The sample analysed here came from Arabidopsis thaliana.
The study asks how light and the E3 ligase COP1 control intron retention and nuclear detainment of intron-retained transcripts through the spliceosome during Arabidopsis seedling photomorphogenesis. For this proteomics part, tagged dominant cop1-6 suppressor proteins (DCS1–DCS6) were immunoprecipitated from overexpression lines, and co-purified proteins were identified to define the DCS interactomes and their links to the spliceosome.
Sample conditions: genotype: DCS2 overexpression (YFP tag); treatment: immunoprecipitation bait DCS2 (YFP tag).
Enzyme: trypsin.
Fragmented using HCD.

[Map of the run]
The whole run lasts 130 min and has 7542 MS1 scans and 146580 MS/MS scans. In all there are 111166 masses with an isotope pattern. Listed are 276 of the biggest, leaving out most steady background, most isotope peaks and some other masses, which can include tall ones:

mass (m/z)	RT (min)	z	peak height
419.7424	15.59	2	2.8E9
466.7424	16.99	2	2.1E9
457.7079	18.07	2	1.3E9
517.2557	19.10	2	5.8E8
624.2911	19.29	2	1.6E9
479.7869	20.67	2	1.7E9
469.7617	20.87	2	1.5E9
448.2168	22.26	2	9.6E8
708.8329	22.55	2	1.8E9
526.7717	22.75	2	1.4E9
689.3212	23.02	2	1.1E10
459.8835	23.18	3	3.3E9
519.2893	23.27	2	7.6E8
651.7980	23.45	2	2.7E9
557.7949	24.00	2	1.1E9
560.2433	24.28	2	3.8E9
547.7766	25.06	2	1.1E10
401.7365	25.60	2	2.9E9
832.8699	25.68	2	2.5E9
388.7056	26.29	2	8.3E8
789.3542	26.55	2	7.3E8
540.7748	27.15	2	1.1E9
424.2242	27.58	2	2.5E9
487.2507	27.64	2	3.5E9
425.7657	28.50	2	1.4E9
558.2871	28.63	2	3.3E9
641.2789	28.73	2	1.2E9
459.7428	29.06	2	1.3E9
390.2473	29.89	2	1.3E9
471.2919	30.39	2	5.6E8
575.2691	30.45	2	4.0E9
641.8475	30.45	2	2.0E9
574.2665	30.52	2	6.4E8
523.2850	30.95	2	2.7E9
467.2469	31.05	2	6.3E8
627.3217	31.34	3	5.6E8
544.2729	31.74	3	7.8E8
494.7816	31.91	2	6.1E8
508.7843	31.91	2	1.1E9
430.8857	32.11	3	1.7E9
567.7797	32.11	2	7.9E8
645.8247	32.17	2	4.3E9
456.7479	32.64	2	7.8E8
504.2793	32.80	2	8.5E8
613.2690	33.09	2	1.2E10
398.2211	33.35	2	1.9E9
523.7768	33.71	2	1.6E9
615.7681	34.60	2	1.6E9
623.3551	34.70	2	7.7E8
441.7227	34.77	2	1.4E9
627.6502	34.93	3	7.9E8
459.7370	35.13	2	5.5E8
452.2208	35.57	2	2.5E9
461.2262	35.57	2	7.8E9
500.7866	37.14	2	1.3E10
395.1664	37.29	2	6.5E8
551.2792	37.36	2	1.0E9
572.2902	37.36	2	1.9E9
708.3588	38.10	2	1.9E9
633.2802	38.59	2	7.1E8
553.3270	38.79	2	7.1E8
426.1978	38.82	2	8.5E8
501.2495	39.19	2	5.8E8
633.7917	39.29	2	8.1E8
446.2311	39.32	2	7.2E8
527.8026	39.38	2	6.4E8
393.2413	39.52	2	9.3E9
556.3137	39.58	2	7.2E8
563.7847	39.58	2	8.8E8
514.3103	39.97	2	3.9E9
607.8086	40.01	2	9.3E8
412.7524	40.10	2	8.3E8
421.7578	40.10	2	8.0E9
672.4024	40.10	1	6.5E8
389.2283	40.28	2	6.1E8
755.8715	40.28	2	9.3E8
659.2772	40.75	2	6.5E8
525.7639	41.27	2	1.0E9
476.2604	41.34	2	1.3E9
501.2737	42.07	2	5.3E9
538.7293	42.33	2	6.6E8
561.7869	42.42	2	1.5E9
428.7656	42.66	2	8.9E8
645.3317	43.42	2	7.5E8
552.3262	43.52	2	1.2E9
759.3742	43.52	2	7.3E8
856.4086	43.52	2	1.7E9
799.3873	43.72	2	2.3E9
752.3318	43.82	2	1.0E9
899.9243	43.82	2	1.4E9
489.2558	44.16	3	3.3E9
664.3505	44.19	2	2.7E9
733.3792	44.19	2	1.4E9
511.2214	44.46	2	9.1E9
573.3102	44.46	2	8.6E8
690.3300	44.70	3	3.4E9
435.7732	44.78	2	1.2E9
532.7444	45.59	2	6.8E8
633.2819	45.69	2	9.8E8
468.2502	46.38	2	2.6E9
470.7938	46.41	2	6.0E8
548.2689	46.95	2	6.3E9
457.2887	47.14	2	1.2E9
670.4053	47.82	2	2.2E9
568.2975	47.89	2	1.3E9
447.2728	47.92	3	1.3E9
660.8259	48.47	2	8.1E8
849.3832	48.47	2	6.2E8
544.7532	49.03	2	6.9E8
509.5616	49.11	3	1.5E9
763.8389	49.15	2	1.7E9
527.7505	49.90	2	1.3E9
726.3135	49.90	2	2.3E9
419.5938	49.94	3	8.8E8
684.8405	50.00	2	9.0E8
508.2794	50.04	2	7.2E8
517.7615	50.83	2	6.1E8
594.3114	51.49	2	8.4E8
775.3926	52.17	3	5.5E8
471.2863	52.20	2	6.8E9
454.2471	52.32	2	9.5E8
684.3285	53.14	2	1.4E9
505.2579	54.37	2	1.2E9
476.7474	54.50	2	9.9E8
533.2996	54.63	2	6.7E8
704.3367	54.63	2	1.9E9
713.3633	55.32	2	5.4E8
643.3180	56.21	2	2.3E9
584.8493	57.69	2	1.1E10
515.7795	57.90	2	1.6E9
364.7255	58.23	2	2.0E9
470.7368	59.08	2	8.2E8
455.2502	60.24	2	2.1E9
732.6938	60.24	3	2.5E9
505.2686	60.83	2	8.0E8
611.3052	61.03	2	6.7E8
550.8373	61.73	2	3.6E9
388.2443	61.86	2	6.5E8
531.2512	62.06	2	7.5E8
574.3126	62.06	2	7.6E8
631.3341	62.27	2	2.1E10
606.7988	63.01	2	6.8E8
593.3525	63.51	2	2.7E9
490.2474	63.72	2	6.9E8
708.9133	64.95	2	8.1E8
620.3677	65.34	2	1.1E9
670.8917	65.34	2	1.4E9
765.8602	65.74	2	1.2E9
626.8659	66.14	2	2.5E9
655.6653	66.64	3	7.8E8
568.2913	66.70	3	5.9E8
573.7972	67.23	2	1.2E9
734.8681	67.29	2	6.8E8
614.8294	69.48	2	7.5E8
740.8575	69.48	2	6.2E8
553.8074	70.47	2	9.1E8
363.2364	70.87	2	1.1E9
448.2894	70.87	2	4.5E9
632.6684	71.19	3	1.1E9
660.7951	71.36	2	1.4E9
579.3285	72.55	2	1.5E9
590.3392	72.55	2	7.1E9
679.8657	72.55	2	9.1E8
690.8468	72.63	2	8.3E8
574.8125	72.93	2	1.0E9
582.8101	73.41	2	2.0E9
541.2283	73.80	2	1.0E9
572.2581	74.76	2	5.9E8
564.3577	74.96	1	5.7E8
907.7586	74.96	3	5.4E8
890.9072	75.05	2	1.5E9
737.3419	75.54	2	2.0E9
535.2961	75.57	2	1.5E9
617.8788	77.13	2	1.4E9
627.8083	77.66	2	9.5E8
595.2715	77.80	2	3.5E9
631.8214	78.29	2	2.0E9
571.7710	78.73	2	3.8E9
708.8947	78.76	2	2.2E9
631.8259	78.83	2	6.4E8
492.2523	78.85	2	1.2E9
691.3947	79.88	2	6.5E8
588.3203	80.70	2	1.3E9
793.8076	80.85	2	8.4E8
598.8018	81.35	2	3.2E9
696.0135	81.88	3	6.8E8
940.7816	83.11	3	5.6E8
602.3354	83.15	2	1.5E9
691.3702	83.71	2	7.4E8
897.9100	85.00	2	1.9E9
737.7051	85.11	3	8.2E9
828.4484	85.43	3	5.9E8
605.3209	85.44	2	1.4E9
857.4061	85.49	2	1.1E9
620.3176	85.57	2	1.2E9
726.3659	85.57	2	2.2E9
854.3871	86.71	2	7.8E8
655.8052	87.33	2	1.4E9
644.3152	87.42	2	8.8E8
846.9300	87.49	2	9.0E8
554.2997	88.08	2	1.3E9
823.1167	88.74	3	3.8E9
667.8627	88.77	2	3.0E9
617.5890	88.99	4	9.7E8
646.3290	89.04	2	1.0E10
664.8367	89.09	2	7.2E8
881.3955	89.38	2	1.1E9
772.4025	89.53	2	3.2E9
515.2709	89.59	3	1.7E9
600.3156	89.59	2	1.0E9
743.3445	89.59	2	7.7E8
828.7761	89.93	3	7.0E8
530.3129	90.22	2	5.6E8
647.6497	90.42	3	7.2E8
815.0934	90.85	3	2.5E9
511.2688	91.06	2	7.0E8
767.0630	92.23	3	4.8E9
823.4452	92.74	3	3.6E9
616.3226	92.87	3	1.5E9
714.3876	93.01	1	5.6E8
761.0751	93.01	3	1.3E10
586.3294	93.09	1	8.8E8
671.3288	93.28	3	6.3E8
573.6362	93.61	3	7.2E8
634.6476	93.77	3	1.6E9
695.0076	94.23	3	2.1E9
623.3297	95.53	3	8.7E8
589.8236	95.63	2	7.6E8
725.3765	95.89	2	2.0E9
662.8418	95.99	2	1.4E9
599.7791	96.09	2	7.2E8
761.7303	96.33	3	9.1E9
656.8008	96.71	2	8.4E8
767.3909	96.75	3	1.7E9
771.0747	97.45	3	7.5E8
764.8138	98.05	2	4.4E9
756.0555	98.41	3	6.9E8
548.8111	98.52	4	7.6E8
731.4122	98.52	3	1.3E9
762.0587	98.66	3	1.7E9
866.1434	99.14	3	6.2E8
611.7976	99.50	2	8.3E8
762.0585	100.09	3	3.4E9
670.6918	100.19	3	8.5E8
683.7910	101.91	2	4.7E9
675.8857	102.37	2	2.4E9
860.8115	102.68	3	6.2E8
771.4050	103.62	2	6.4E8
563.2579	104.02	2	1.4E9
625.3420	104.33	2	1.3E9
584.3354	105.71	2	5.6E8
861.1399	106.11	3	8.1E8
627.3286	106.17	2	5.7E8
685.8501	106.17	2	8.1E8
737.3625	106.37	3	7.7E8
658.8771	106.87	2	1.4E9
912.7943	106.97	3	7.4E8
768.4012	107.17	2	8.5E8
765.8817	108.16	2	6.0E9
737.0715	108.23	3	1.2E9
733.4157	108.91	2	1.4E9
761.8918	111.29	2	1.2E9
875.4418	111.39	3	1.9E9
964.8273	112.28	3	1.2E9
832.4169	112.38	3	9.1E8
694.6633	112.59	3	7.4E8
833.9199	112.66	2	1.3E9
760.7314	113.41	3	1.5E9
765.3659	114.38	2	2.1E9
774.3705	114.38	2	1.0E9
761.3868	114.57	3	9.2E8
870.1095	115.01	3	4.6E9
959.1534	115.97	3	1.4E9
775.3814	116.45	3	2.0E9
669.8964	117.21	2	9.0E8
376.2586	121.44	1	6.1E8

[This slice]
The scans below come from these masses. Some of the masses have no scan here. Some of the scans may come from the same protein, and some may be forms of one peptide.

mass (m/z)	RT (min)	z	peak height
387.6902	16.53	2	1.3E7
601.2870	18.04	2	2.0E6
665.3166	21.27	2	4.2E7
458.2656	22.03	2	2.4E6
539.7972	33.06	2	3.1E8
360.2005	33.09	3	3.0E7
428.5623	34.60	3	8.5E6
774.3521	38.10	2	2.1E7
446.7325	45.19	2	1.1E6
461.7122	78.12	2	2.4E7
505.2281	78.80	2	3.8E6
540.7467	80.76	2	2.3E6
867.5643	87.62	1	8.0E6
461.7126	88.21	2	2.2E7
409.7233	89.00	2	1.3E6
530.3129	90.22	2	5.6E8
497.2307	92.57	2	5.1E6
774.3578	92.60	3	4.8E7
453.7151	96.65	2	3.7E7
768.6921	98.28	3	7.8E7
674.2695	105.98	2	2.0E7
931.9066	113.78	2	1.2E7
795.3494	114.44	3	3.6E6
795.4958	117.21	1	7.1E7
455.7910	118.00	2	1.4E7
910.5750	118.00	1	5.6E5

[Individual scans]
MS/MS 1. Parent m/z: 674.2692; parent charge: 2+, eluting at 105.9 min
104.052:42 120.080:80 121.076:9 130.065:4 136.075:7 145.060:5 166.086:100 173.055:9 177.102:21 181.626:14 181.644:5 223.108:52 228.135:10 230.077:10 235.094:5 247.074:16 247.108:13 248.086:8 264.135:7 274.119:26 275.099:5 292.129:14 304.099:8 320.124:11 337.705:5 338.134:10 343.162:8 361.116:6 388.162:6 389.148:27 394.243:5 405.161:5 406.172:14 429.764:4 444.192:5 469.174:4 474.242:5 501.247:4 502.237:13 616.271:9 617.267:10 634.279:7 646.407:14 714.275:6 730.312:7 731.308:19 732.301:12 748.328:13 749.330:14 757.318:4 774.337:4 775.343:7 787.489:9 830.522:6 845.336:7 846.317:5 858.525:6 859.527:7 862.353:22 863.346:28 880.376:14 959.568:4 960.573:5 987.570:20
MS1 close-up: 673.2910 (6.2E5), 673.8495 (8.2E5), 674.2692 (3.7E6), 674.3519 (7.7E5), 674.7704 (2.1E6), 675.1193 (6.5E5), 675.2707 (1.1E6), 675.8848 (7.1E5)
Proposed peptide: QYNLDNMMDGF 99%
Protein: Ribulose bisphosphate carboxylase/oxygenase activase, chloroplastic (RCA, P10896)
Fragment matches: 166.086: y1, 120.080: immonium F, 223.108: y2, 104.052: immonium M, 389.148: b3-NH3, 274.119: b2-H2O, 247.074: MD internal, 292.129: b2, 406.172: b3, 748.328: b6, 320.124: y3-H2O, 338.134: y3, 230.077: DN internal, 228.135: NL internal, 616.271: b5-H2O, 173.055: DG internal, 343.162: NLD internal, 264.135: a2, 730.312: b6-H2O, 136.075: immonium Y, 634.279: b5, 388.162: b3-H2O, 361.116: DNM internal, 275.099: b2-NH3, 145.060: DG-CO internal, 469.174: y4, 501.247: b4-H2O

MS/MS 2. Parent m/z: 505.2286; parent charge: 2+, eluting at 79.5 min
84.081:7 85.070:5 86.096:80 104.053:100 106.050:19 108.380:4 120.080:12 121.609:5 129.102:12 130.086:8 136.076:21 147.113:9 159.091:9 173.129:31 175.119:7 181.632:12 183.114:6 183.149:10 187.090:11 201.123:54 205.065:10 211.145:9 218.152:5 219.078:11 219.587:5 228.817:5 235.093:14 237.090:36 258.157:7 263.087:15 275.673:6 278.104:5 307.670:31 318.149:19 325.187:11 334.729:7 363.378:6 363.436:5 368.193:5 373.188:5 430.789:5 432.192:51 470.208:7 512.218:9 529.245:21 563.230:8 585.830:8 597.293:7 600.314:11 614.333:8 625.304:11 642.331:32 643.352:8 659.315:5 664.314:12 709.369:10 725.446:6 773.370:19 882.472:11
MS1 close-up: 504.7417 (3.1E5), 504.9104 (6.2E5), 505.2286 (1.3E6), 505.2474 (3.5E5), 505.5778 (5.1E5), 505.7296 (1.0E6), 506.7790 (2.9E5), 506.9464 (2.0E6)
Proposed peptide: M[Oxidation]GINPIMMS 99%
Protein: Ribulose bisphosphate carboxylase/oxygenase activase, chloroplastic (RCA, P10896)
Fragment matches: 104.053: immonium M, 86.096: immonium L/I, 432.192: b4, 237.090: y2, 642.331: b6, 529.245: b5, 773.370: b7, 106.050: y1, 318.149: b3, 263.087: MM internal, 235.093: MM-CO internal, 219.078: y2-H2O, 625.304: b6-NH3, 325.187: INP internal, 709.369: b7-CH4SO, 205.065: b2, 183.149: PI-CO internal, 211.145: PI internal, 512.218: b5-NH3, 614.333: a6, 368.193: b4-CH4SO

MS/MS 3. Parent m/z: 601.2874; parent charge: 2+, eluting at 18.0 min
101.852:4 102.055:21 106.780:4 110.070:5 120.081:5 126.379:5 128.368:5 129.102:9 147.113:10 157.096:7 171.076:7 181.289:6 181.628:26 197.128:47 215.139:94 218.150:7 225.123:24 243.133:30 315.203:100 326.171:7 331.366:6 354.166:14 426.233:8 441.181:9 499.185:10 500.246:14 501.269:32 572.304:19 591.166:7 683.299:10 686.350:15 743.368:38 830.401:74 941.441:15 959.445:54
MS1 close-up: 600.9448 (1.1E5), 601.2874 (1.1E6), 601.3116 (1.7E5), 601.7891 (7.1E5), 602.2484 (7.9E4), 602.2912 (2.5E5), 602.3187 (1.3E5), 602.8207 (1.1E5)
Proposed peptide: ELESGNAGEPAK 99%
Protein: Ribulose bisphosphate carboxylase/oxygenase activase, chloroplastic (RCA, P10896)
Fragment matches: 315.203: y3, 215.139: a2, 830.401: y9, 959.445: y10, 743.368: y8, 501.269: y5, 243.133: b2, 225.123: b2-H2O, 102.055: a1, 572.304: y6, 941.441: y10-H2O, 686.350: y7, 354.166: b3-H2O, 683.299: b7-H2O, 147.113: y1, 129.102: y1-H2O, 426.233: y4-H2O, 218.150: y2

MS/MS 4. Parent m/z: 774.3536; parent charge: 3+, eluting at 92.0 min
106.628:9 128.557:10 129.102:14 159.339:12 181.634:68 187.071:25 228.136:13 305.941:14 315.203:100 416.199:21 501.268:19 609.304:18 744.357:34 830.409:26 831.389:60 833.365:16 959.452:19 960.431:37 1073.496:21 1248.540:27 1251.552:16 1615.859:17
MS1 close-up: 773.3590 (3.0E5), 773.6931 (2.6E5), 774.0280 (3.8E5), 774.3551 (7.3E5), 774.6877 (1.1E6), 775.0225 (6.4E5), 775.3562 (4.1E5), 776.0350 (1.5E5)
Proposed peptide: MGINPIMM[Oxidation]SAGELESGN[Deamidated]AGEPAK 45% or MGINPIM[Oxidation]MSAGELESGN[Deamidated]AGEPAK 40% or another sequence or form 15%
The peaks do not settle the modification site.
Protein: Ribulose bisphosphate carboxylase/oxygenase activase, chloroplastic (RCA, P10896)
Fragment matches for the leading candidate: 315.203: y3, 831.389: y9, 960.431: y10, 744.357: y8, 1248.540: b12, 187.071: GE internal, 416.199: b4, 501.268: y5, 609.304: b6-NH3, 129.102: y1-H2O, 228.136: IN internal

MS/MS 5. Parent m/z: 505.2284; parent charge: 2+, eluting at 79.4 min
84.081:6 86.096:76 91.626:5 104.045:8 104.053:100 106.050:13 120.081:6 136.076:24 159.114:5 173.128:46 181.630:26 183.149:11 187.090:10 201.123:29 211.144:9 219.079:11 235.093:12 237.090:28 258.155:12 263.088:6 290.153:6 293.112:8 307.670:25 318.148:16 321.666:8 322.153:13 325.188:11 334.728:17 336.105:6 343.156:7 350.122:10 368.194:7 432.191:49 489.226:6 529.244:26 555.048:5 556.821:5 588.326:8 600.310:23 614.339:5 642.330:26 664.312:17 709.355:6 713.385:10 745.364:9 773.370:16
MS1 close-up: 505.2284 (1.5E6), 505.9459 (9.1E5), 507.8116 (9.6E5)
The same precursor as scan 2 and at about the same time. The peaks in common include scan 2's b3, b4, b5, b6, b7, y1 and y2.
Proposed peptide: M[Oxidation]GINPIMMS 99%
Protein: Ribulose bisphosphate carboxylase/oxygenase activase, chloroplastic (RCA, P10896)
Fragment matches: 104.053: immonium M, 86.096: immonium L/I, 432.191: b4, 237.090: y2, 529.244: b5, 642.330: b6, 318.148: b3, 773.370: b7, 106.050: y1, 235.093: MM-CO internal, 325.188: INP internal, 183.149: PI-CO internal, 219.079: y2-H2O, 350.122: y3-H2O, 211.144: PI internal, 368.194: b4-CH4SO, 290.153: a3, 263.088: MM internal

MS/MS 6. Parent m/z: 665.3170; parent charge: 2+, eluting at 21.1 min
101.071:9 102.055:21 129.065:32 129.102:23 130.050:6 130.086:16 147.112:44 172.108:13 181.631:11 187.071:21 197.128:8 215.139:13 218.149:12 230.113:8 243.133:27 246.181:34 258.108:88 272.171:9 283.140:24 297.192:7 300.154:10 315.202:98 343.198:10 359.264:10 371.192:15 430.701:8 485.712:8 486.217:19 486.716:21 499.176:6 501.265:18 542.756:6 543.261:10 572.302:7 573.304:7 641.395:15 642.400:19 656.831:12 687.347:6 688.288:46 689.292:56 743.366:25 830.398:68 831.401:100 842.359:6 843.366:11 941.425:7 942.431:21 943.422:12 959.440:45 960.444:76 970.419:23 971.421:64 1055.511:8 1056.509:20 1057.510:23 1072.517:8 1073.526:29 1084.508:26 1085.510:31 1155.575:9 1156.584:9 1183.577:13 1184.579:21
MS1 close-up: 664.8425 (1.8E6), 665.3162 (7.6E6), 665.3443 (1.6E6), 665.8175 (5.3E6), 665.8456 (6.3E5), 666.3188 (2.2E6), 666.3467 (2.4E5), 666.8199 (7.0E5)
Relative to scan 3, the neutral mass is about 128.06 Da heavier. Recurring here: that scan's y1, y2, y3, y5, y6, y8, y9 and y10. Shifted by that mass: scan 3's b2 to 371.192 (b4 here).
Proposed peptide: AGELESGNAGEPAK 99%
Protein: Ribulose bisphosphate carboxylase/oxygenase activase, chloroplastic (RCA, P10896)
Fragment matches: 315.202: y3, 258.108: b3, 830.398: y9, 959.440: y10, 147.112: y1, 129.065: b2, 743.366: y8, 129.102: y1-H2O, 102.055: immonium E, 501.265: y5, 130.086: y1-NH3, 371.192: b4, 218.149: y2, 300.154: GEL internal, 343.198: a4, 101.071: a2, 1072.517: y11, 230.113: a3, 572.302: y6, 941.425: y10-H2O, 297.192: y3-H2O

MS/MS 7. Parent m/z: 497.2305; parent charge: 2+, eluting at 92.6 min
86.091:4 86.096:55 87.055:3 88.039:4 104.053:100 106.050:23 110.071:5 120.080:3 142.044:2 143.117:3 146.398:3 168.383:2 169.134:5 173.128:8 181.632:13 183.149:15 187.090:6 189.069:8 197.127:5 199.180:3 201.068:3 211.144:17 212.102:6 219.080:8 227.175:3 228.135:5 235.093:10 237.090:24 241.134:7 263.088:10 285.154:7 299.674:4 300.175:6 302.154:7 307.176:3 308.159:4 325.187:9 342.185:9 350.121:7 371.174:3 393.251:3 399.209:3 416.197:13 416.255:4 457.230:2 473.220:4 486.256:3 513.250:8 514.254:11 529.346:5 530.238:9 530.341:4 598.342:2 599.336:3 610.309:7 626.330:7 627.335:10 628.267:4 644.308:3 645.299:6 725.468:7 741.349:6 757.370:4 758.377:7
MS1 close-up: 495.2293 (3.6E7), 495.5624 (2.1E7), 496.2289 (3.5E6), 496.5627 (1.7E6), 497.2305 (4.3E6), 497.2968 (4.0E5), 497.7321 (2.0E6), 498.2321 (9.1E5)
Relative to scan 5, the neutral mass is about 16.00 Da lighter. Shared peaks include scan 5's y1 and y2. Moved by the same mass: scan 5's b3 to 302.154, b4 to 416.197, b5 to 513.250, b6 to 626.330, b7 to 757.370.
Proposed peptide: MGINPIMMS 99%
Protein: Ribulose bisphosphate carboxylase/oxygenase activase, chloroplastic (RCA, P10896)
Fragment matches: 104.053: immonium M, 86.096: immonium L/I, 237.090: y2, 106.050: y1, 211.144: PI internal, 183.149: PI-CO internal, 416.197: b4, 263.088: MM internal, 235.093: MM-CO internal, 325.187: INP internal, 342.185: PIM internal, 513.250: b5, 219.080: y2-H2O, 189.069: b2, 350.121: y3-H2O, 285.154: GIN internal, 302.154: b3, 626.330: b6, 212.102: NP internal, 228.135: IN internal, 88.039: y1-H2O, 757.370: b7, 87.055: immonium N

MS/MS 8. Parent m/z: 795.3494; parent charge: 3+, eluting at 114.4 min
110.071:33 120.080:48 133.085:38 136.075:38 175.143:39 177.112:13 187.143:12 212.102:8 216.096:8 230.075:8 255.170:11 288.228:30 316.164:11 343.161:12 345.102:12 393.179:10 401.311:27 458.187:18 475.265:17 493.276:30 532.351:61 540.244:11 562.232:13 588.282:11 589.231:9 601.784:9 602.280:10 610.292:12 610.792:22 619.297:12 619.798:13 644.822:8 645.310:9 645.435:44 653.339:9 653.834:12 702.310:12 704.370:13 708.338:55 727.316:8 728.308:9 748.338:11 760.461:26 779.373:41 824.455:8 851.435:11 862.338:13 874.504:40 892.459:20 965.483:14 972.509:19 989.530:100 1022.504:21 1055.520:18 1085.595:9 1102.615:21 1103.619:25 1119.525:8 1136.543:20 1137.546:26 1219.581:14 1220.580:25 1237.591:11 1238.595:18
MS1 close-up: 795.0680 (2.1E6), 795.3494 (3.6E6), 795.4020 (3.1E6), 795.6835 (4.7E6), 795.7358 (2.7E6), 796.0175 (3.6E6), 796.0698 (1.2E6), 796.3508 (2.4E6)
Proposed peptide: QYNLDNMMDGFYIAPAFMDK 90%
Protein: Ribulose bisphosphate carboxylase/oxygenase activase, chloroplastic (RCA, P10896)
Fragment matches: 708.338: y6, 120.080: immonium F, 779.373: y7, 136.075: immonium Y, 892.459: y8, 1055.520: y9, 562.232: PAFMD internal, 862.338: b7-NH3, 343.161: NLD internal, 316.164: PAF internal, 540.244: y4, 393.179: y3

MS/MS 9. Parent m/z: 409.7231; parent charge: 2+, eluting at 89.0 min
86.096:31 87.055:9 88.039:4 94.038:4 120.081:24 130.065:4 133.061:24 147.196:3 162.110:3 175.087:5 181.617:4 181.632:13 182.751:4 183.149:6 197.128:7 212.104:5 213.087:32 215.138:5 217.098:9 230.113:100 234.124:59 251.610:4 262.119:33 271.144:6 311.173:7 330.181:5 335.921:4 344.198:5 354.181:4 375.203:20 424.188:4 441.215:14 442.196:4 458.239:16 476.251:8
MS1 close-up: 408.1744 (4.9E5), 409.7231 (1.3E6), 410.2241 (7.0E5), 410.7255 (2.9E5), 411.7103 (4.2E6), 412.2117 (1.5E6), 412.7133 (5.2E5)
Proposed peptide: NFLTLPN 95%
Protein: Ribulose bisphosphate carboxylase/oxygenase activase, chloroplastic (RCA, P10896) (or a close relative)
Fragment matches: 230.113: y2, 234.124: a2, 262.119: b2, 213.087: y2-NH3, 86.096: immonium L/I, 133.061: y1, 120.081: immonium F, 375.203: b3, 458.239: b4-H2O, 87.055: a1, 476.251: b4, 197.128: LT-H2O internal, 212.104: y2-H2O, 215.138: LT internal

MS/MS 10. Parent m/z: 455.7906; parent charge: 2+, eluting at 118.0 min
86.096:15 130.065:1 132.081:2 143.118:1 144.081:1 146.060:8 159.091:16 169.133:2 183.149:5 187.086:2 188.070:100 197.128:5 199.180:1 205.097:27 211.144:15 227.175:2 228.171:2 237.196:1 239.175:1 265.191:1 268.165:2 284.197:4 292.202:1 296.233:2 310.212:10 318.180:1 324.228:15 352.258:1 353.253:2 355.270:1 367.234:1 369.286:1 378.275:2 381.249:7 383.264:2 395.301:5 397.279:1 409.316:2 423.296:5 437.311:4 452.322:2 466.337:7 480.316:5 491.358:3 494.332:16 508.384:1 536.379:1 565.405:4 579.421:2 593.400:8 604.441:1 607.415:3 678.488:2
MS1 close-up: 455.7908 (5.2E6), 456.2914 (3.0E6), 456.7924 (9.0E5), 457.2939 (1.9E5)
Proposed peptide: VPLILGIW 99%
Protein: Ribulose bisphosphate carboxylase/oxygenase activase, chloroplastic (RCA, P10896)
Fragment matches: 205.097: y1, 159.091: immonium W, 494.332: PLILG internal, 86.096: immonium L/I, 324.228: PLI internal, 310.212: b3, 593.400: b6, 197.128: b2, 395.301: a4, 423.296: b4, 565.405: a6, 437.311: PLIL internal, 284.197: ILG internal, 607.415: PLILGI internal, 187.086: y1-H2O, 169.133: a2, 536.379: b5, 508.384: a5, 292.202: b3-H2O, 318.180: y2, 397.279: LILG internal

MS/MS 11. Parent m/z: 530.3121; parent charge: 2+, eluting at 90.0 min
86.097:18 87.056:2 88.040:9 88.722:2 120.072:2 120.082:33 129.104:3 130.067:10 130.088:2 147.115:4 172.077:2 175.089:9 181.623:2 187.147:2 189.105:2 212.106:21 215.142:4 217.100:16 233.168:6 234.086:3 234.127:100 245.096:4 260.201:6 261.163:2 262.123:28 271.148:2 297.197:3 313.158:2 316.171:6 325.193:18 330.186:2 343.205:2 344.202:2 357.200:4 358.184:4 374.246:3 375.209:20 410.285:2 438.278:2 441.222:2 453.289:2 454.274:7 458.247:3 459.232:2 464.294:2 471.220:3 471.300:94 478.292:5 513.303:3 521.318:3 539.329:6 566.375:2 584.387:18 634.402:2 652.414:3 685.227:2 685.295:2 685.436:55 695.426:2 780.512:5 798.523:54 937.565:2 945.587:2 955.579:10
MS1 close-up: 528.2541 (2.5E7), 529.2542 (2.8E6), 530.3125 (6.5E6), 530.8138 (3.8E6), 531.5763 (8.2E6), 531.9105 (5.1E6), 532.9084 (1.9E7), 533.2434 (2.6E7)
Relative to scan 9, the neutral mass is about 241.18 Da heavier. The peaks in common include that scan's b2 and b3. Shifted by that mass: scan 9's y1 to 374.246 (y3 here), y2 to 471.300 (y4 here).
Proposed peptide: NFLTLPNIK 99%
Protein: Ribulose bisphosphate carboxylase/oxygenase activase, chloroplastic (RCA, P10896)
Fragment matches: 234.127: a2, 471.300: y4, 685.436: y6, 798.523: y7, 120.082: immonium F, 262.123: b2, 212.106: PN internal, 375.209: b3, 86.097: immonium L/I, 325.193: LPN internal, 584.387: y5, 454.274: y4-NH3, 233.168: FL-CO internal, 260.201: y2, 780.512: y7-H2O, 358.184: b3-NH3, 357.200: b3-H2O, 147.115: y1, 215.142: LT internal, 245.096: b2-NH3, 521.318: parent-H2O(2+), 458.247: b4-H2O, 374.246: y3, 129.104: y1-H2O, 87.056: a1, 453.289: y4-H2O, 261.163: FL internal, 187.147: LT-CO internal, 438.278: LPNI internal, 130.088: y1-NH3, 945.587: y8, 459.232: b4-NH3, 464.294: y8-H2O(2+)

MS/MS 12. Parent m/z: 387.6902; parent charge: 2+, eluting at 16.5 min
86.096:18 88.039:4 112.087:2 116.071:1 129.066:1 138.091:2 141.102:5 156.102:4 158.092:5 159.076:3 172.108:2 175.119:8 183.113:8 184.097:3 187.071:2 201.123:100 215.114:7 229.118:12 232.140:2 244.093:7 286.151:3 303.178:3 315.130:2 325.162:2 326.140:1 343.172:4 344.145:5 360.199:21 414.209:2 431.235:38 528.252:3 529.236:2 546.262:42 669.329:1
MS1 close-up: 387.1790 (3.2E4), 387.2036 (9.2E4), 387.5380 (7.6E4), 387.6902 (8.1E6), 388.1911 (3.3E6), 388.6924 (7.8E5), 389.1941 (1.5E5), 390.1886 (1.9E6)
Proposed peptide: DLDAGAGR 99%
Protein: Ribulose bisphosphate carboxylase/oxygenase activase, chloroplastic (RCA, P10896)
Fragment matches: 201.123: a2, 546.262: y6, 431.235: y5, 360.199: y4, 86.096: immonium L/I, 229.118: b2, 175.119: y1, 244.093: DAG internal, 215.114: y2-NH3, 158.092: y1-NH3, 344.145: b3, 343.172: y4-NH3, 88.039: a1, 286.151: y3-NH3, 159.076: DA-CO internal, 528.252: y6-H2O, 303.178: y3, 232.140: y2, 529.236: y6-NH3, 315.130: DAGA internal, 112.087: immonium R-NH3, 187.071: DA internal, 414.209: y5-NH3, 129.066: AG internal

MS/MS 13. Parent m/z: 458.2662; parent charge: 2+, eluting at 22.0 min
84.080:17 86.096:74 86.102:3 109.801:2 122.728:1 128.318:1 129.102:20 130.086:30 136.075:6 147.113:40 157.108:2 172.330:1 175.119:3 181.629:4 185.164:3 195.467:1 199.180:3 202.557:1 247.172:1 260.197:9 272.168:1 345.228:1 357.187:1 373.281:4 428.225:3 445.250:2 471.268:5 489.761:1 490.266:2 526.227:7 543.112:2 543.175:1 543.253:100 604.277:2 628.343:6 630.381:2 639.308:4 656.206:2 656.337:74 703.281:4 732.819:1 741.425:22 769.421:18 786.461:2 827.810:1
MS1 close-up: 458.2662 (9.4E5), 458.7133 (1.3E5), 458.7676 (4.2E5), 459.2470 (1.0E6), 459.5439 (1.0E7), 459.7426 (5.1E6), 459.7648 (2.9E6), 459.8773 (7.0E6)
Proposed peptide: REAADLIK 99%
Protein: Ribulose bisphosphate carboxylase/oxygenase activase, chloroplastic (RCA, P10896)
Fragment matches: 543.253: b5, 656.337: b6, 86.096: immonium L/I, 147.113: y1, 130.086: y1-NH3, 741.425: a7, 129.102: y1-H2O, 769.421: b7, 84.080: immonium K-NH3, 260.197: y2, 526.227: b5-NH3, 628.343: a6, 373.281: y3, 639.308: b6-NH3, 428.225: b4, 630.381: y6, 357.187: b3

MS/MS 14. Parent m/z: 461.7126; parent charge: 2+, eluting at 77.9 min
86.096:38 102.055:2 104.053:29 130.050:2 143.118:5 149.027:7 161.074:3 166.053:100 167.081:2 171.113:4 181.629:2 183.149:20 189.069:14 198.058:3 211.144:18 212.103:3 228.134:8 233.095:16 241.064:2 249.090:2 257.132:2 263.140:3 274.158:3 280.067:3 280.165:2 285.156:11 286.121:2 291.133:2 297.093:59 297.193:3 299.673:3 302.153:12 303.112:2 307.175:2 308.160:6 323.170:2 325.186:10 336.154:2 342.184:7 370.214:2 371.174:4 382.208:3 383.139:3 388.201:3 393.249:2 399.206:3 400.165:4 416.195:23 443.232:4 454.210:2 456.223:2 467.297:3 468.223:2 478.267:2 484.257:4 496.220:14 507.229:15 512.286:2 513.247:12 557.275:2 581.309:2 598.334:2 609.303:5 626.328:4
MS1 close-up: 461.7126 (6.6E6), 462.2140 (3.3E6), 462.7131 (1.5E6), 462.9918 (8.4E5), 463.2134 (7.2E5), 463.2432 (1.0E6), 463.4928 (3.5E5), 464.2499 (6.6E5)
Compared with scan 7, this peptide measures about 71.04 Da lighter. Shared peaks include that scan's b2, b3, b4, b5 and b6. Shifted by that mass: that scan's y2 to 166.053 (y1 here).
Proposed peptide: MGINPIMM[Oxidation] 99%
Protein: Ribulose bisphosphate carboxylase/oxygenase activase, chloroplastic (RCA, P10896)
Fragment matches: 166.053: y1, 297.093: y2, 86.096: immonium L/I, 104.053: immonium M, 416.195: b4, 183.149: PI-CO internal, 211.144: PI internal, 233.095: y2-CH4SO, 507.229: y4, 496.220: b5-NH3, 189.069: b2, 513.247: b5, 302.153: b3, 285.156: GIN internal, 325.186: INP internal, 228.134: IN internal, 342.184: PIM internal, 143.118: GI-CO internal, 609.303: b6-NH3, 626.328: b6, 171.113: GI internal, 443.232: y4-CH4SO, 212.103: NP internal, 388.201: a4, 382.208: GINP internal, 274.158: a3, 161.074: a2, 102.055: y1-CH4SO, 598.334: a6, 557.275: y5-CH4SO

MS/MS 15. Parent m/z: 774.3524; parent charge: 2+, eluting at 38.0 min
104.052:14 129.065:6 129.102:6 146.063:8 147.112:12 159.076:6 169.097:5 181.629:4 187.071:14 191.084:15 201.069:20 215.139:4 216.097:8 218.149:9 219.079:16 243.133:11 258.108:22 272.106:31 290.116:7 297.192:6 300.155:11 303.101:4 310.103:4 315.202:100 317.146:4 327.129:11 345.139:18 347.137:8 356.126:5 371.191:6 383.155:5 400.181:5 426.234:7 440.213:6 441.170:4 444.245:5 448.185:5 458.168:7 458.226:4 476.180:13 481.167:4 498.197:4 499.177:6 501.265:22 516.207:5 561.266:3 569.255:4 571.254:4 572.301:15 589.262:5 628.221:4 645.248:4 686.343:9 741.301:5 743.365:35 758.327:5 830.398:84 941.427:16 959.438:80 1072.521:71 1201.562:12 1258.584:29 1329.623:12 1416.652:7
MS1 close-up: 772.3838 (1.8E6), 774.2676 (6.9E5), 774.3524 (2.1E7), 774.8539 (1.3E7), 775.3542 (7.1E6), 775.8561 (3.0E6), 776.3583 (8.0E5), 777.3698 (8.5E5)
Relative to scan 6, this peptide measures about 218.07 Da heavier. Shared peaks include scan 6's y2, y3, y5, y6, y8, y9, y10 and y11. Moved by the same mass: that scan's b2 to 347.137 (b4 here), b3 to 476.180 (b5 here), b4 to 589.262 (b6 here).
Proposed peptide: MSAGELESGNAGEPAK 99%
Protein: Ribulose bisphosphate carboxylase/oxygenase activase, chloroplastic (RCA, P10896)
Fragment matches: 315.202: y3, 830.398: y9, 959.438: y10, 1072.521: y11, 743.365: y8, 272.106: b3-H2O, 1258.584: y13, 501.265: y5, 258.108: AGE internal, 201.069: b2-H2O, 345.139: SAGE internal, 219.079: b2, 941.427: y10-H2O, 572.301: y6, 191.084: a2, 187.071: GE internal, 104.052: immonium M, 476.180: b5, 1201.562: y12, 1329.623: y14, 147.112: y1, 300.155: GEL internal, 243.133: EL internal, 218.149: y2, 686.343: y7, 347.137: b4, 216.097: SAG internal, 290.116: b3, 1416.652: y15, 458.168: b5-H2O, 426.234: y4-H2O, 297.192: y3-H2O, 159.076: SA internal, 371.191: AGEL internal, 129.102: y1-H2O, 129.065: AG internal, 448.185: a5, 444.245: y4, 589.262: b6, 169.097: PA internal, 571.254: b6-H2O, 215.139: EL-CO internal, 561.266: a6

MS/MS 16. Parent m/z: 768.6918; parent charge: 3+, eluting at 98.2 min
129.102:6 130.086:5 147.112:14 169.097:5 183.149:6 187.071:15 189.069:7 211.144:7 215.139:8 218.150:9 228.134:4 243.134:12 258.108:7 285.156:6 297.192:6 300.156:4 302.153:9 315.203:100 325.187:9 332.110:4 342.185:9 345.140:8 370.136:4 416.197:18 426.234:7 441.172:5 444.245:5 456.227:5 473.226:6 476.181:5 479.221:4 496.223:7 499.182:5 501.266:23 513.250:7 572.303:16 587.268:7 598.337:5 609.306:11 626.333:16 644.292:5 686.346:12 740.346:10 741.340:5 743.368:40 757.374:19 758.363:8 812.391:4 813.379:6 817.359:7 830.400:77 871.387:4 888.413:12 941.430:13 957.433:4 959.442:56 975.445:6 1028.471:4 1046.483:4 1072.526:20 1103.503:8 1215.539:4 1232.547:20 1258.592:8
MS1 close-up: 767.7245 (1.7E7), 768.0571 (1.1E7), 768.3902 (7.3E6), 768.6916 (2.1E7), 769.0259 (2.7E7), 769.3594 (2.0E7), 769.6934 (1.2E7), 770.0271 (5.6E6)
Against scan 15, this peptide measures about 756.36 Da heavier. Recurring here: that scan's y5, y6, y7, y8, y9, y10, y11 and y13. Shifted by that mass: scan 15's b2 to 975.445 (b9 here), b3 to 1046.483 (b10 here), b4 to 1103.503 (b11 here), b5 to 1232.547 (b12 here).
Proposed peptide: MGINPIMMSAGELESGNAGEPAK 99%
Protein: Ribulose bisphosphate carboxylase/oxygenase activase, chloroplastic (RCA, P10896)
Fragment matches: 315.203: y3, 830.400: y9, 959.442: y10, 743.368: y8, 501.266: y5, 1232.547: b12, 1072.526: y11, 757.374: b7, 416.197: b4, 626.333: b6, 572.303: y6, 187.071: GE internal, 147.112: y1, 941.430: y10-H2O, 243.134: EL internal, 686.346: y7, 888.413: b8, 609.306: b6-NH3, 740.346: b7-NH3, 342.185: PIM internal, 218.150: y2, 325.187: INP internal, 302.153: b3, 1258.592: y13, 215.139: EL-CO internal, 345.140: SAGE internal, 1103.503: b11, 513.250: b5, 189.069: b2, 496.223: b5-NH3, 211.144: PI internal, 258.108: AGE internal, 426.234: y4-H2O, 297.192: y3-H2O, 183.149: PI-CO internal, 975.445: b9, 285.156: GIN internal, 129.102: y1-H2O, 813.379: y9-NH3, 473.226: PIMM internal, 456.227: NPIM internal, 130.086: y1-NH3, 444.245: y4, 169.097: PA internal, 598.337: a6, 871.387: b8-NH3, 812.391: y9-H2O, 957.433: b9-H2O, 228.134: IN internal, 1046.483: b10, 300.156: GEL internal, 1028.471: b10-H2O

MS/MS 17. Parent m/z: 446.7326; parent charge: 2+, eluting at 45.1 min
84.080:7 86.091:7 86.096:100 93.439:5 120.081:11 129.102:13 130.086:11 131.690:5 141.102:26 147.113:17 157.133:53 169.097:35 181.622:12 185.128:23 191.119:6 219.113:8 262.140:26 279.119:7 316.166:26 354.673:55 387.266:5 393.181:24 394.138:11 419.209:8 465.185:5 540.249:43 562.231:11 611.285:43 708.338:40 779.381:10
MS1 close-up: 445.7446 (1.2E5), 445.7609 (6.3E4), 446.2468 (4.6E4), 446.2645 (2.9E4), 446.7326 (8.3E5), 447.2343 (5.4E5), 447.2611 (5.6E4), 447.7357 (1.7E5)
Against scan 8, this peptide measures about 1491.58 Da lighter. Recurring here: scan 8's y3, y4, y6 and y7.
Proposed peptide: IAPAFMDK 99%
Protein: Ribulose bisphosphate carboxylase/oxygenase activase, chloroplastic (RCA, P10896)
Fragment matches: 86.096: immonium L/I, 354.673: y6(2+), 157.133: a2, 540.249: y4, 611.285: y5, 708.338: y6, 169.097: AP internal, 316.166: PAF internal, 141.102: AP-CO internal, 262.140: y2, 393.181: y3, 185.128: b2, 147.113: y1, 129.102: y1-H2O, 562.231: PAFMD internal, 120.081: immonium F, 130.086: y1-NH3, 779.381: y7, 219.113: AF internal, 84.080: immonium K-NH3, 279.119: FM internal, 191.119: AF-CO internal

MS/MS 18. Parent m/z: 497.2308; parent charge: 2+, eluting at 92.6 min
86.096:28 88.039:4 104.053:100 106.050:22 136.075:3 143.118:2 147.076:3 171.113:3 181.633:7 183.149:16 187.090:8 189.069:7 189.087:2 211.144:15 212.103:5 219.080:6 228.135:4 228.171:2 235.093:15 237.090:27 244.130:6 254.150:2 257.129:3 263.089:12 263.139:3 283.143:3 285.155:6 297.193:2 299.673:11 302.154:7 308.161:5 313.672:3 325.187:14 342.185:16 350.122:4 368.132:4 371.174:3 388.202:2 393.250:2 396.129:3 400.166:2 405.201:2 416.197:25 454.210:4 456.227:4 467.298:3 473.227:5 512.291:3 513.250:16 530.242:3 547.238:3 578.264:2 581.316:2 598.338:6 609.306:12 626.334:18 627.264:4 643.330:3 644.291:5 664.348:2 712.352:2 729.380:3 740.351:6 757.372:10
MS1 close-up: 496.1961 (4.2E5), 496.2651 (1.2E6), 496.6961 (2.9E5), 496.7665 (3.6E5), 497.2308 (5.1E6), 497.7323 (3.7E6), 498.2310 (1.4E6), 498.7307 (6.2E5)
Same precursor as scan 7 and at about the same time. The peaks in common include that scan's b2, b3, b4, b5, b6, b7, y1 and y2.
Proposed peptide: MGINPIMMS 99%
Protein: Ribulose bisphosphate carboxylase/oxygenase activase, chloroplastic (RCA, P10896)
Fragment matches: 104.053: immonium M, 86.096: immonium L/I, 237.090: y2, 416.197: b4, 106.050: y1, 626.334: b6, 342.185: PIM internal, 183.149: PI-CO internal, 513.250: b5, 211.144: PI internal, 235.093: MM-CO internal, 325.187: INP internal, 609.306: b6-NH3, 263.089: MM internal, 757.372: b7, 302.154: b3, 189.069: b2, 740.351: b7-NH3, 219.080: y2-H2O, 285.155: GIN internal, 598.338: a6, 473.227: PIMM internal, 212.103: NP internal, 350.122: y3-H2O, 456.227: NPIM internal, 228.135: IN internal, 88.039: y1-H2O, 368.132: y3, 729.380: a7, 171.113: GI internal, 388.202: a4, 143.118: GI-CO internal, 578.264: y5

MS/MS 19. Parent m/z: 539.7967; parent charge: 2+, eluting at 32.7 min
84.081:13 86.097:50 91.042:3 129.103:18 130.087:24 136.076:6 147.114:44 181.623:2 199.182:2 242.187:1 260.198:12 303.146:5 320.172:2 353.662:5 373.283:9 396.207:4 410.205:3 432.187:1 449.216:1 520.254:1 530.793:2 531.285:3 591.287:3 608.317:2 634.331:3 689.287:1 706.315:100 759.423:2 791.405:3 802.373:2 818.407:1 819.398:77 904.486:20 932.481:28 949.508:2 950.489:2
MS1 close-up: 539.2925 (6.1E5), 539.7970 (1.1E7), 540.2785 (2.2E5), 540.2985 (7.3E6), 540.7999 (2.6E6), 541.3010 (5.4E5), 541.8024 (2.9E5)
Compared with scan 13, this peptide measures about 163.06 Da heavier. The peaks in common include scan 13's y1, y2 and y3. Shifted by that mass: that scan's b3 to 520.254 (b4 here), b4 to 591.287 (b5 here), b5 to 706.315 (b6 here), b6 to 819.398 (b7 here), b7 to 932.481 (b8 here).
Proposed peptide: YREAADLIK 99%
Protein: Ribulose bisphosphate carboxylase/oxygenase activase, chloroplastic (RCA, P10896)
Fragment matches: 706.315: b6, 819.398: b7, 86.097: immonium L/I, 147.114: y1, 932.481: b8, 130.087: y1-NH3, 904.486: a8, 129.103: y1-H2O, 84.081: immonium K-NH3, 260.198: y2, 373.283: y3, 136.076: immonium Y, 353.662: b6(2+), 303.146: b2-NH3, 591.287: b5, 791.405: a7, 531.285: parent-NH3(2+), 410.205: b7(2+), 759.423: y7, 320.172: b2, 530.793: parent-H2O(2+), 802.373: b7-NH3, 242.187: y2-H2O, 520.254: b4, 449.216: b3, 689.287: b6-NH3, 432.187: b3-NH3

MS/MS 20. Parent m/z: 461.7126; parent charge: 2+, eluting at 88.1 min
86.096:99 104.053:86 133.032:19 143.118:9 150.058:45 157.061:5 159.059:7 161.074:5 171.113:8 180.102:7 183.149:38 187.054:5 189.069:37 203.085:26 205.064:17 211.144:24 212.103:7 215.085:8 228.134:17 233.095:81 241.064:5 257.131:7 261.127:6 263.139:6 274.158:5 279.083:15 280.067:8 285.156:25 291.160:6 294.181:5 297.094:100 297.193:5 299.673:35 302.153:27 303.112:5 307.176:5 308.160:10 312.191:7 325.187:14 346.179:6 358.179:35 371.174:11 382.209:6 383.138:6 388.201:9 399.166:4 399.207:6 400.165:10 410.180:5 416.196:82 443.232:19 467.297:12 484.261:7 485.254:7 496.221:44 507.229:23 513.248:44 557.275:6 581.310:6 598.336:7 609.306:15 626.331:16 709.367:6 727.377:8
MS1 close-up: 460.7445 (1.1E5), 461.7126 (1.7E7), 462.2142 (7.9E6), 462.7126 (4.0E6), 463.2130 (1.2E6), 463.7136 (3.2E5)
Same precursor as scan 14, but 10 min later. A modification may sit on another residue here, which would move the fragments between the two sites. The peaks in common include that scan's b2, b3, b4, b5, b6, y2 and y4.
Proposed peptide: MGINPIM[Oxidation]M 98%
Protein: Ribulose bisphosphate carboxylase/oxygenase activase, chloroplastic (RCA, P10896)
Fragment matches: 297.094: y2, 86.096: immonium L/I, 104.053: immonium M, 416.196: b4, 233.095: y2-CH4SO, 150.058: y1, 513.248: b5, 496.221: b5-NH3, 183.149: PI-CO internal, 189.069: b2, 358.179: PIM[Oxidation] internal, 302.153: b3, 285.156: GIN internal, 211.144: PI internal, 507.229: y4, 443.232: y4-CH4SO, 228.134: IN internal, 626.331: b6, 609.306: b6-NH3, 279.083: y2-H2O, 325.187: INP internal, 388.201: a4, 143.118: GI-CO internal, 171.113: GI internal, 727.377: y7-CH4SO, 485.254: a5, 212.103: NP internal, 598.336: a6, 382.209: GINP internal, 709.367: b7-CH4SO, 261.127: IM[Oxidation] internal, 557.275: y5-CH4SO, 346.179: y3-CH4SO, 161.074: a2, 274.158: a3, 410.180: y3, 399.166: b4-NH3

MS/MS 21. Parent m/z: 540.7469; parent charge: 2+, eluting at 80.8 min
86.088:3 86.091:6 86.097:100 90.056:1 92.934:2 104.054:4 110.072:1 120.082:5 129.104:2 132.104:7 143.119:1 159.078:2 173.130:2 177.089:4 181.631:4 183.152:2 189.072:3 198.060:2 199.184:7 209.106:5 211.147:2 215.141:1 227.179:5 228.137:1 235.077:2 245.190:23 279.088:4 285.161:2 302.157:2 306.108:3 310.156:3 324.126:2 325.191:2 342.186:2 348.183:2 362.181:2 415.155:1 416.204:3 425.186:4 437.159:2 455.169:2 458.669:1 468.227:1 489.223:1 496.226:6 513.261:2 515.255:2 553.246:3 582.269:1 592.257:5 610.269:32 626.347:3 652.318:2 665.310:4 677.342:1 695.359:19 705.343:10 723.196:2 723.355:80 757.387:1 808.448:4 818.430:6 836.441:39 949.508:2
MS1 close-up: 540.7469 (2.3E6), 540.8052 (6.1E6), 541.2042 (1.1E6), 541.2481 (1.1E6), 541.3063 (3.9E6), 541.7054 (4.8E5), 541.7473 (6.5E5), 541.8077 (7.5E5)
Against scan 14, this peptide measures about 158.07 Da heavier. Recurring here: scan 14's b2, b3 and b4. Moved by the same mass: that scan's y1 to 324.126 (y3 here), y2 to 455.169 (y4 here), y4 to 665.310 (y6 here).
Proposed peptide: MGINPIMM[Oxidation]SA 95%
Protein: Ribulose bisphosphate carboxylase/oxygenase activase, chloroplastic (RCA, P10896)
Fragment matches: 86.097: immonium L/I, 496.226: b5-NH3, 177.089: y2, 665.310: y6, 104.054: immonium M, 416.204: b4, 626.347: b6, 189.072: b2, 159.078: y2-H2O, 437.159: y4-H2O, 285.161: GIN internal, 513.261: b5, 324.126: y3, 302.157: b3, 455.169: y4, 325.191: INP internal, 342.186: PIM internal, 90.056: y1, 757.387: b7, 489.223: PIMM[Oxidation] internal

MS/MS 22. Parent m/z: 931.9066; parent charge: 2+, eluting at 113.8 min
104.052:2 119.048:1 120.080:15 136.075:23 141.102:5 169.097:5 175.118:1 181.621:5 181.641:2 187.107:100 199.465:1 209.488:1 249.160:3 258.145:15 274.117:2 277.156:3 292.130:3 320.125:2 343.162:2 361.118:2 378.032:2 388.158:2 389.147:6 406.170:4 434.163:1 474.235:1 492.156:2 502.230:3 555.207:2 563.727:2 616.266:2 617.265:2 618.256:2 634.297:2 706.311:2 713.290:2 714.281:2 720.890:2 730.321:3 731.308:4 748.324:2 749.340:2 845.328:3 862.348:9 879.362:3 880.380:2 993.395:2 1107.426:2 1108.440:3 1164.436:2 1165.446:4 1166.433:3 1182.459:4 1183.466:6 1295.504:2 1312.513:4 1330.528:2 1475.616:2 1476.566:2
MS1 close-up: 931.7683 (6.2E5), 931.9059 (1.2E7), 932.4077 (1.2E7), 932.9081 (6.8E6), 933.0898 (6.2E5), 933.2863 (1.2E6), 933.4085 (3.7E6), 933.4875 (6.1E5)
Compared with scan 1, this peptide measures about 515.27 Da heavier. Shared peaks include scan 1's b2, b3 and b6.
Proposed peptide: QYNLDNMMDGFYIAPA 90%
Protein: Ribulose bisphosphate carboxylase/oxygenase activase, chloroplastic (RCA, P10896)
Fragment matches: 187.107: y2, 136.075: immonium Y, 120.080: immonium F, 258.145: y3, 862.348: b7-NH3, 389.147: b3-NH3, 1183.466: b10 iso1, 169.097: y2-H2O, 1182.459: b10, 1165.446: b10-NH3, 406.170: b3, 731.308: b6-NH3, 1312.513: b11-NH3, 277.156: YI internal, 292.130: b2, 502.230: b4-NH3, 730.321: b6-H2O, 879.362: b7, 249.160: YI-CO internal, 993.395: b8-NH3, 320.125: DGF internal, 748.324: b6, 361.118: DNM internal, 617.265: b5-NH3, 616.266: b5-H2O, 274.117: b2-H2O, 343.162: NLD internal, 1164.436: b10-H2O, 104.052: immonium M, 388.158: b3-H2O, 492.156: DNMM internal, 1107.426: b9-H2O

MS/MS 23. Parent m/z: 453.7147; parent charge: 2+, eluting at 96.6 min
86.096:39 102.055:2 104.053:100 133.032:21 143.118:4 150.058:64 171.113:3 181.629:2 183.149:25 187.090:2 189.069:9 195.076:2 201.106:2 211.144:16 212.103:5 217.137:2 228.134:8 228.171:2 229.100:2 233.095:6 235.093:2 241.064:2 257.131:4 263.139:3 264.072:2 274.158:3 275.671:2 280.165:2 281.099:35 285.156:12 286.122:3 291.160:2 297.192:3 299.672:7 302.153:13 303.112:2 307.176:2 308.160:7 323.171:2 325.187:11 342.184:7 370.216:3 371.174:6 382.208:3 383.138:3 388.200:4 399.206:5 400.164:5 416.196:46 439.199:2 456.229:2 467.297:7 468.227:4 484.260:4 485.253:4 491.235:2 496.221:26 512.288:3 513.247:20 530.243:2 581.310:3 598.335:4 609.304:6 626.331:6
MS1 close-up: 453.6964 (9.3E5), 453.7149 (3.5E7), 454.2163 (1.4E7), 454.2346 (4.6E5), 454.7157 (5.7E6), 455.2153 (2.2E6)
Compared with scan 14, the neutral mass is about 16.00 Da lighter. The peaks in common include scan 14's b2, b3, b4, b5 and b6. Moved by the same mass: scan 14's y1 to 150.058, y2 to 281.099, y4 to 491.235.
Proposed peptide: MGINPIMM 98%
Protein: Ribulose bisphosphate carboxylase/oxygenase activase, chloroplastic (RCA, P10896)
Fragment matches: 104.053: immonium M, 150.058: y1, 416.196: b4, 86.096: immonium L/I, 281.099: y2, 496.221: b5-NH3, 183.149: PI-CO internal, 513.247: b5, 211.144: PI internal, 302.153: b3, 285.156: GIN internal, 325.187: INP internal, 189.069: b2, 228.134: IN internal, 342.184: PIM internal, 609.304: b6-NH3, 626.331: b6, 212.103: NP internal, 388.200: a4, 485.253: a5, 143.118: GI-CO internal, 598.335: a6, 382.208: GINP internal, 171.113: GI internal, 274.158: a3, 491.235: y4, 456.229: NPIM internal

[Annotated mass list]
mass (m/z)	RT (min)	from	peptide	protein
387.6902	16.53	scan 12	DLDAGAGR	RCA
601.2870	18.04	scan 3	ELESGNAGEPAK	RCA
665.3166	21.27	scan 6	AGELESGNAGEPAK	RCA
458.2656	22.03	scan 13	REAADLIK	RCA
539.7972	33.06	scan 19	YREAADLIK	RCA
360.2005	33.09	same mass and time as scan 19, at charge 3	YREAADLIK	RCA
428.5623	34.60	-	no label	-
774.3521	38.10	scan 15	MSAGELESGNAGEPAK	RCA
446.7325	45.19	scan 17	IAPAFMDK	RCA
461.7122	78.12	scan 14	MGINPIMM[Oxidation]	RCA
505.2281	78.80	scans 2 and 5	M[Oxidation]GINPIMMS	RCA
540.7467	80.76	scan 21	MGINPIMM[Oxidation]SA	RCA
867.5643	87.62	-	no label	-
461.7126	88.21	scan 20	MGINPIM[Oxidation]M	RCA
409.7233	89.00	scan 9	NFLTLPN	RCA (or a close relative)
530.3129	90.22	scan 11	NFLTLPNIK	RCA
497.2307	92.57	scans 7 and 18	MGINPIMMS	RCA
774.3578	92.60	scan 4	MGINPIMM[Oxidation]SAGELESGN[Deamidated]AGEPAK (site uncertain)	RCA
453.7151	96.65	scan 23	MGINPIMM	RCA
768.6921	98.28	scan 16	MGINPIMMSAGELESGNAGEPAK	RCA
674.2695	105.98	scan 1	QYNLDNMMDGF	RCA
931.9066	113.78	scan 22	QYNLDNMMDGFYIAPA	RCA
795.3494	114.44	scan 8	QYNLDNMMDGFYIAPAFMDK	RCA
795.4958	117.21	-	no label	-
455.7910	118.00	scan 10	VPLILGIW	RCA
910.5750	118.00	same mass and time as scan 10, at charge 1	VPLILGIW	RCA

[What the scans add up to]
- Scans 1, 2, 3, 4, 5, 6, 7, 8, 9, 10, 11, 12, 13, 14, 15, 16, 17, 18, 19, 20, 21, 22 and 23: 17 peptides of Ribulose bisphosphate carboxylase/oxygenase activase, chloroplastic (RCA, P10896). These scans cover residues 121-140, 148-164, 182-204, 210-218 and 229-236 of its 474 residues. 1 of the peptides could also come from a close relative.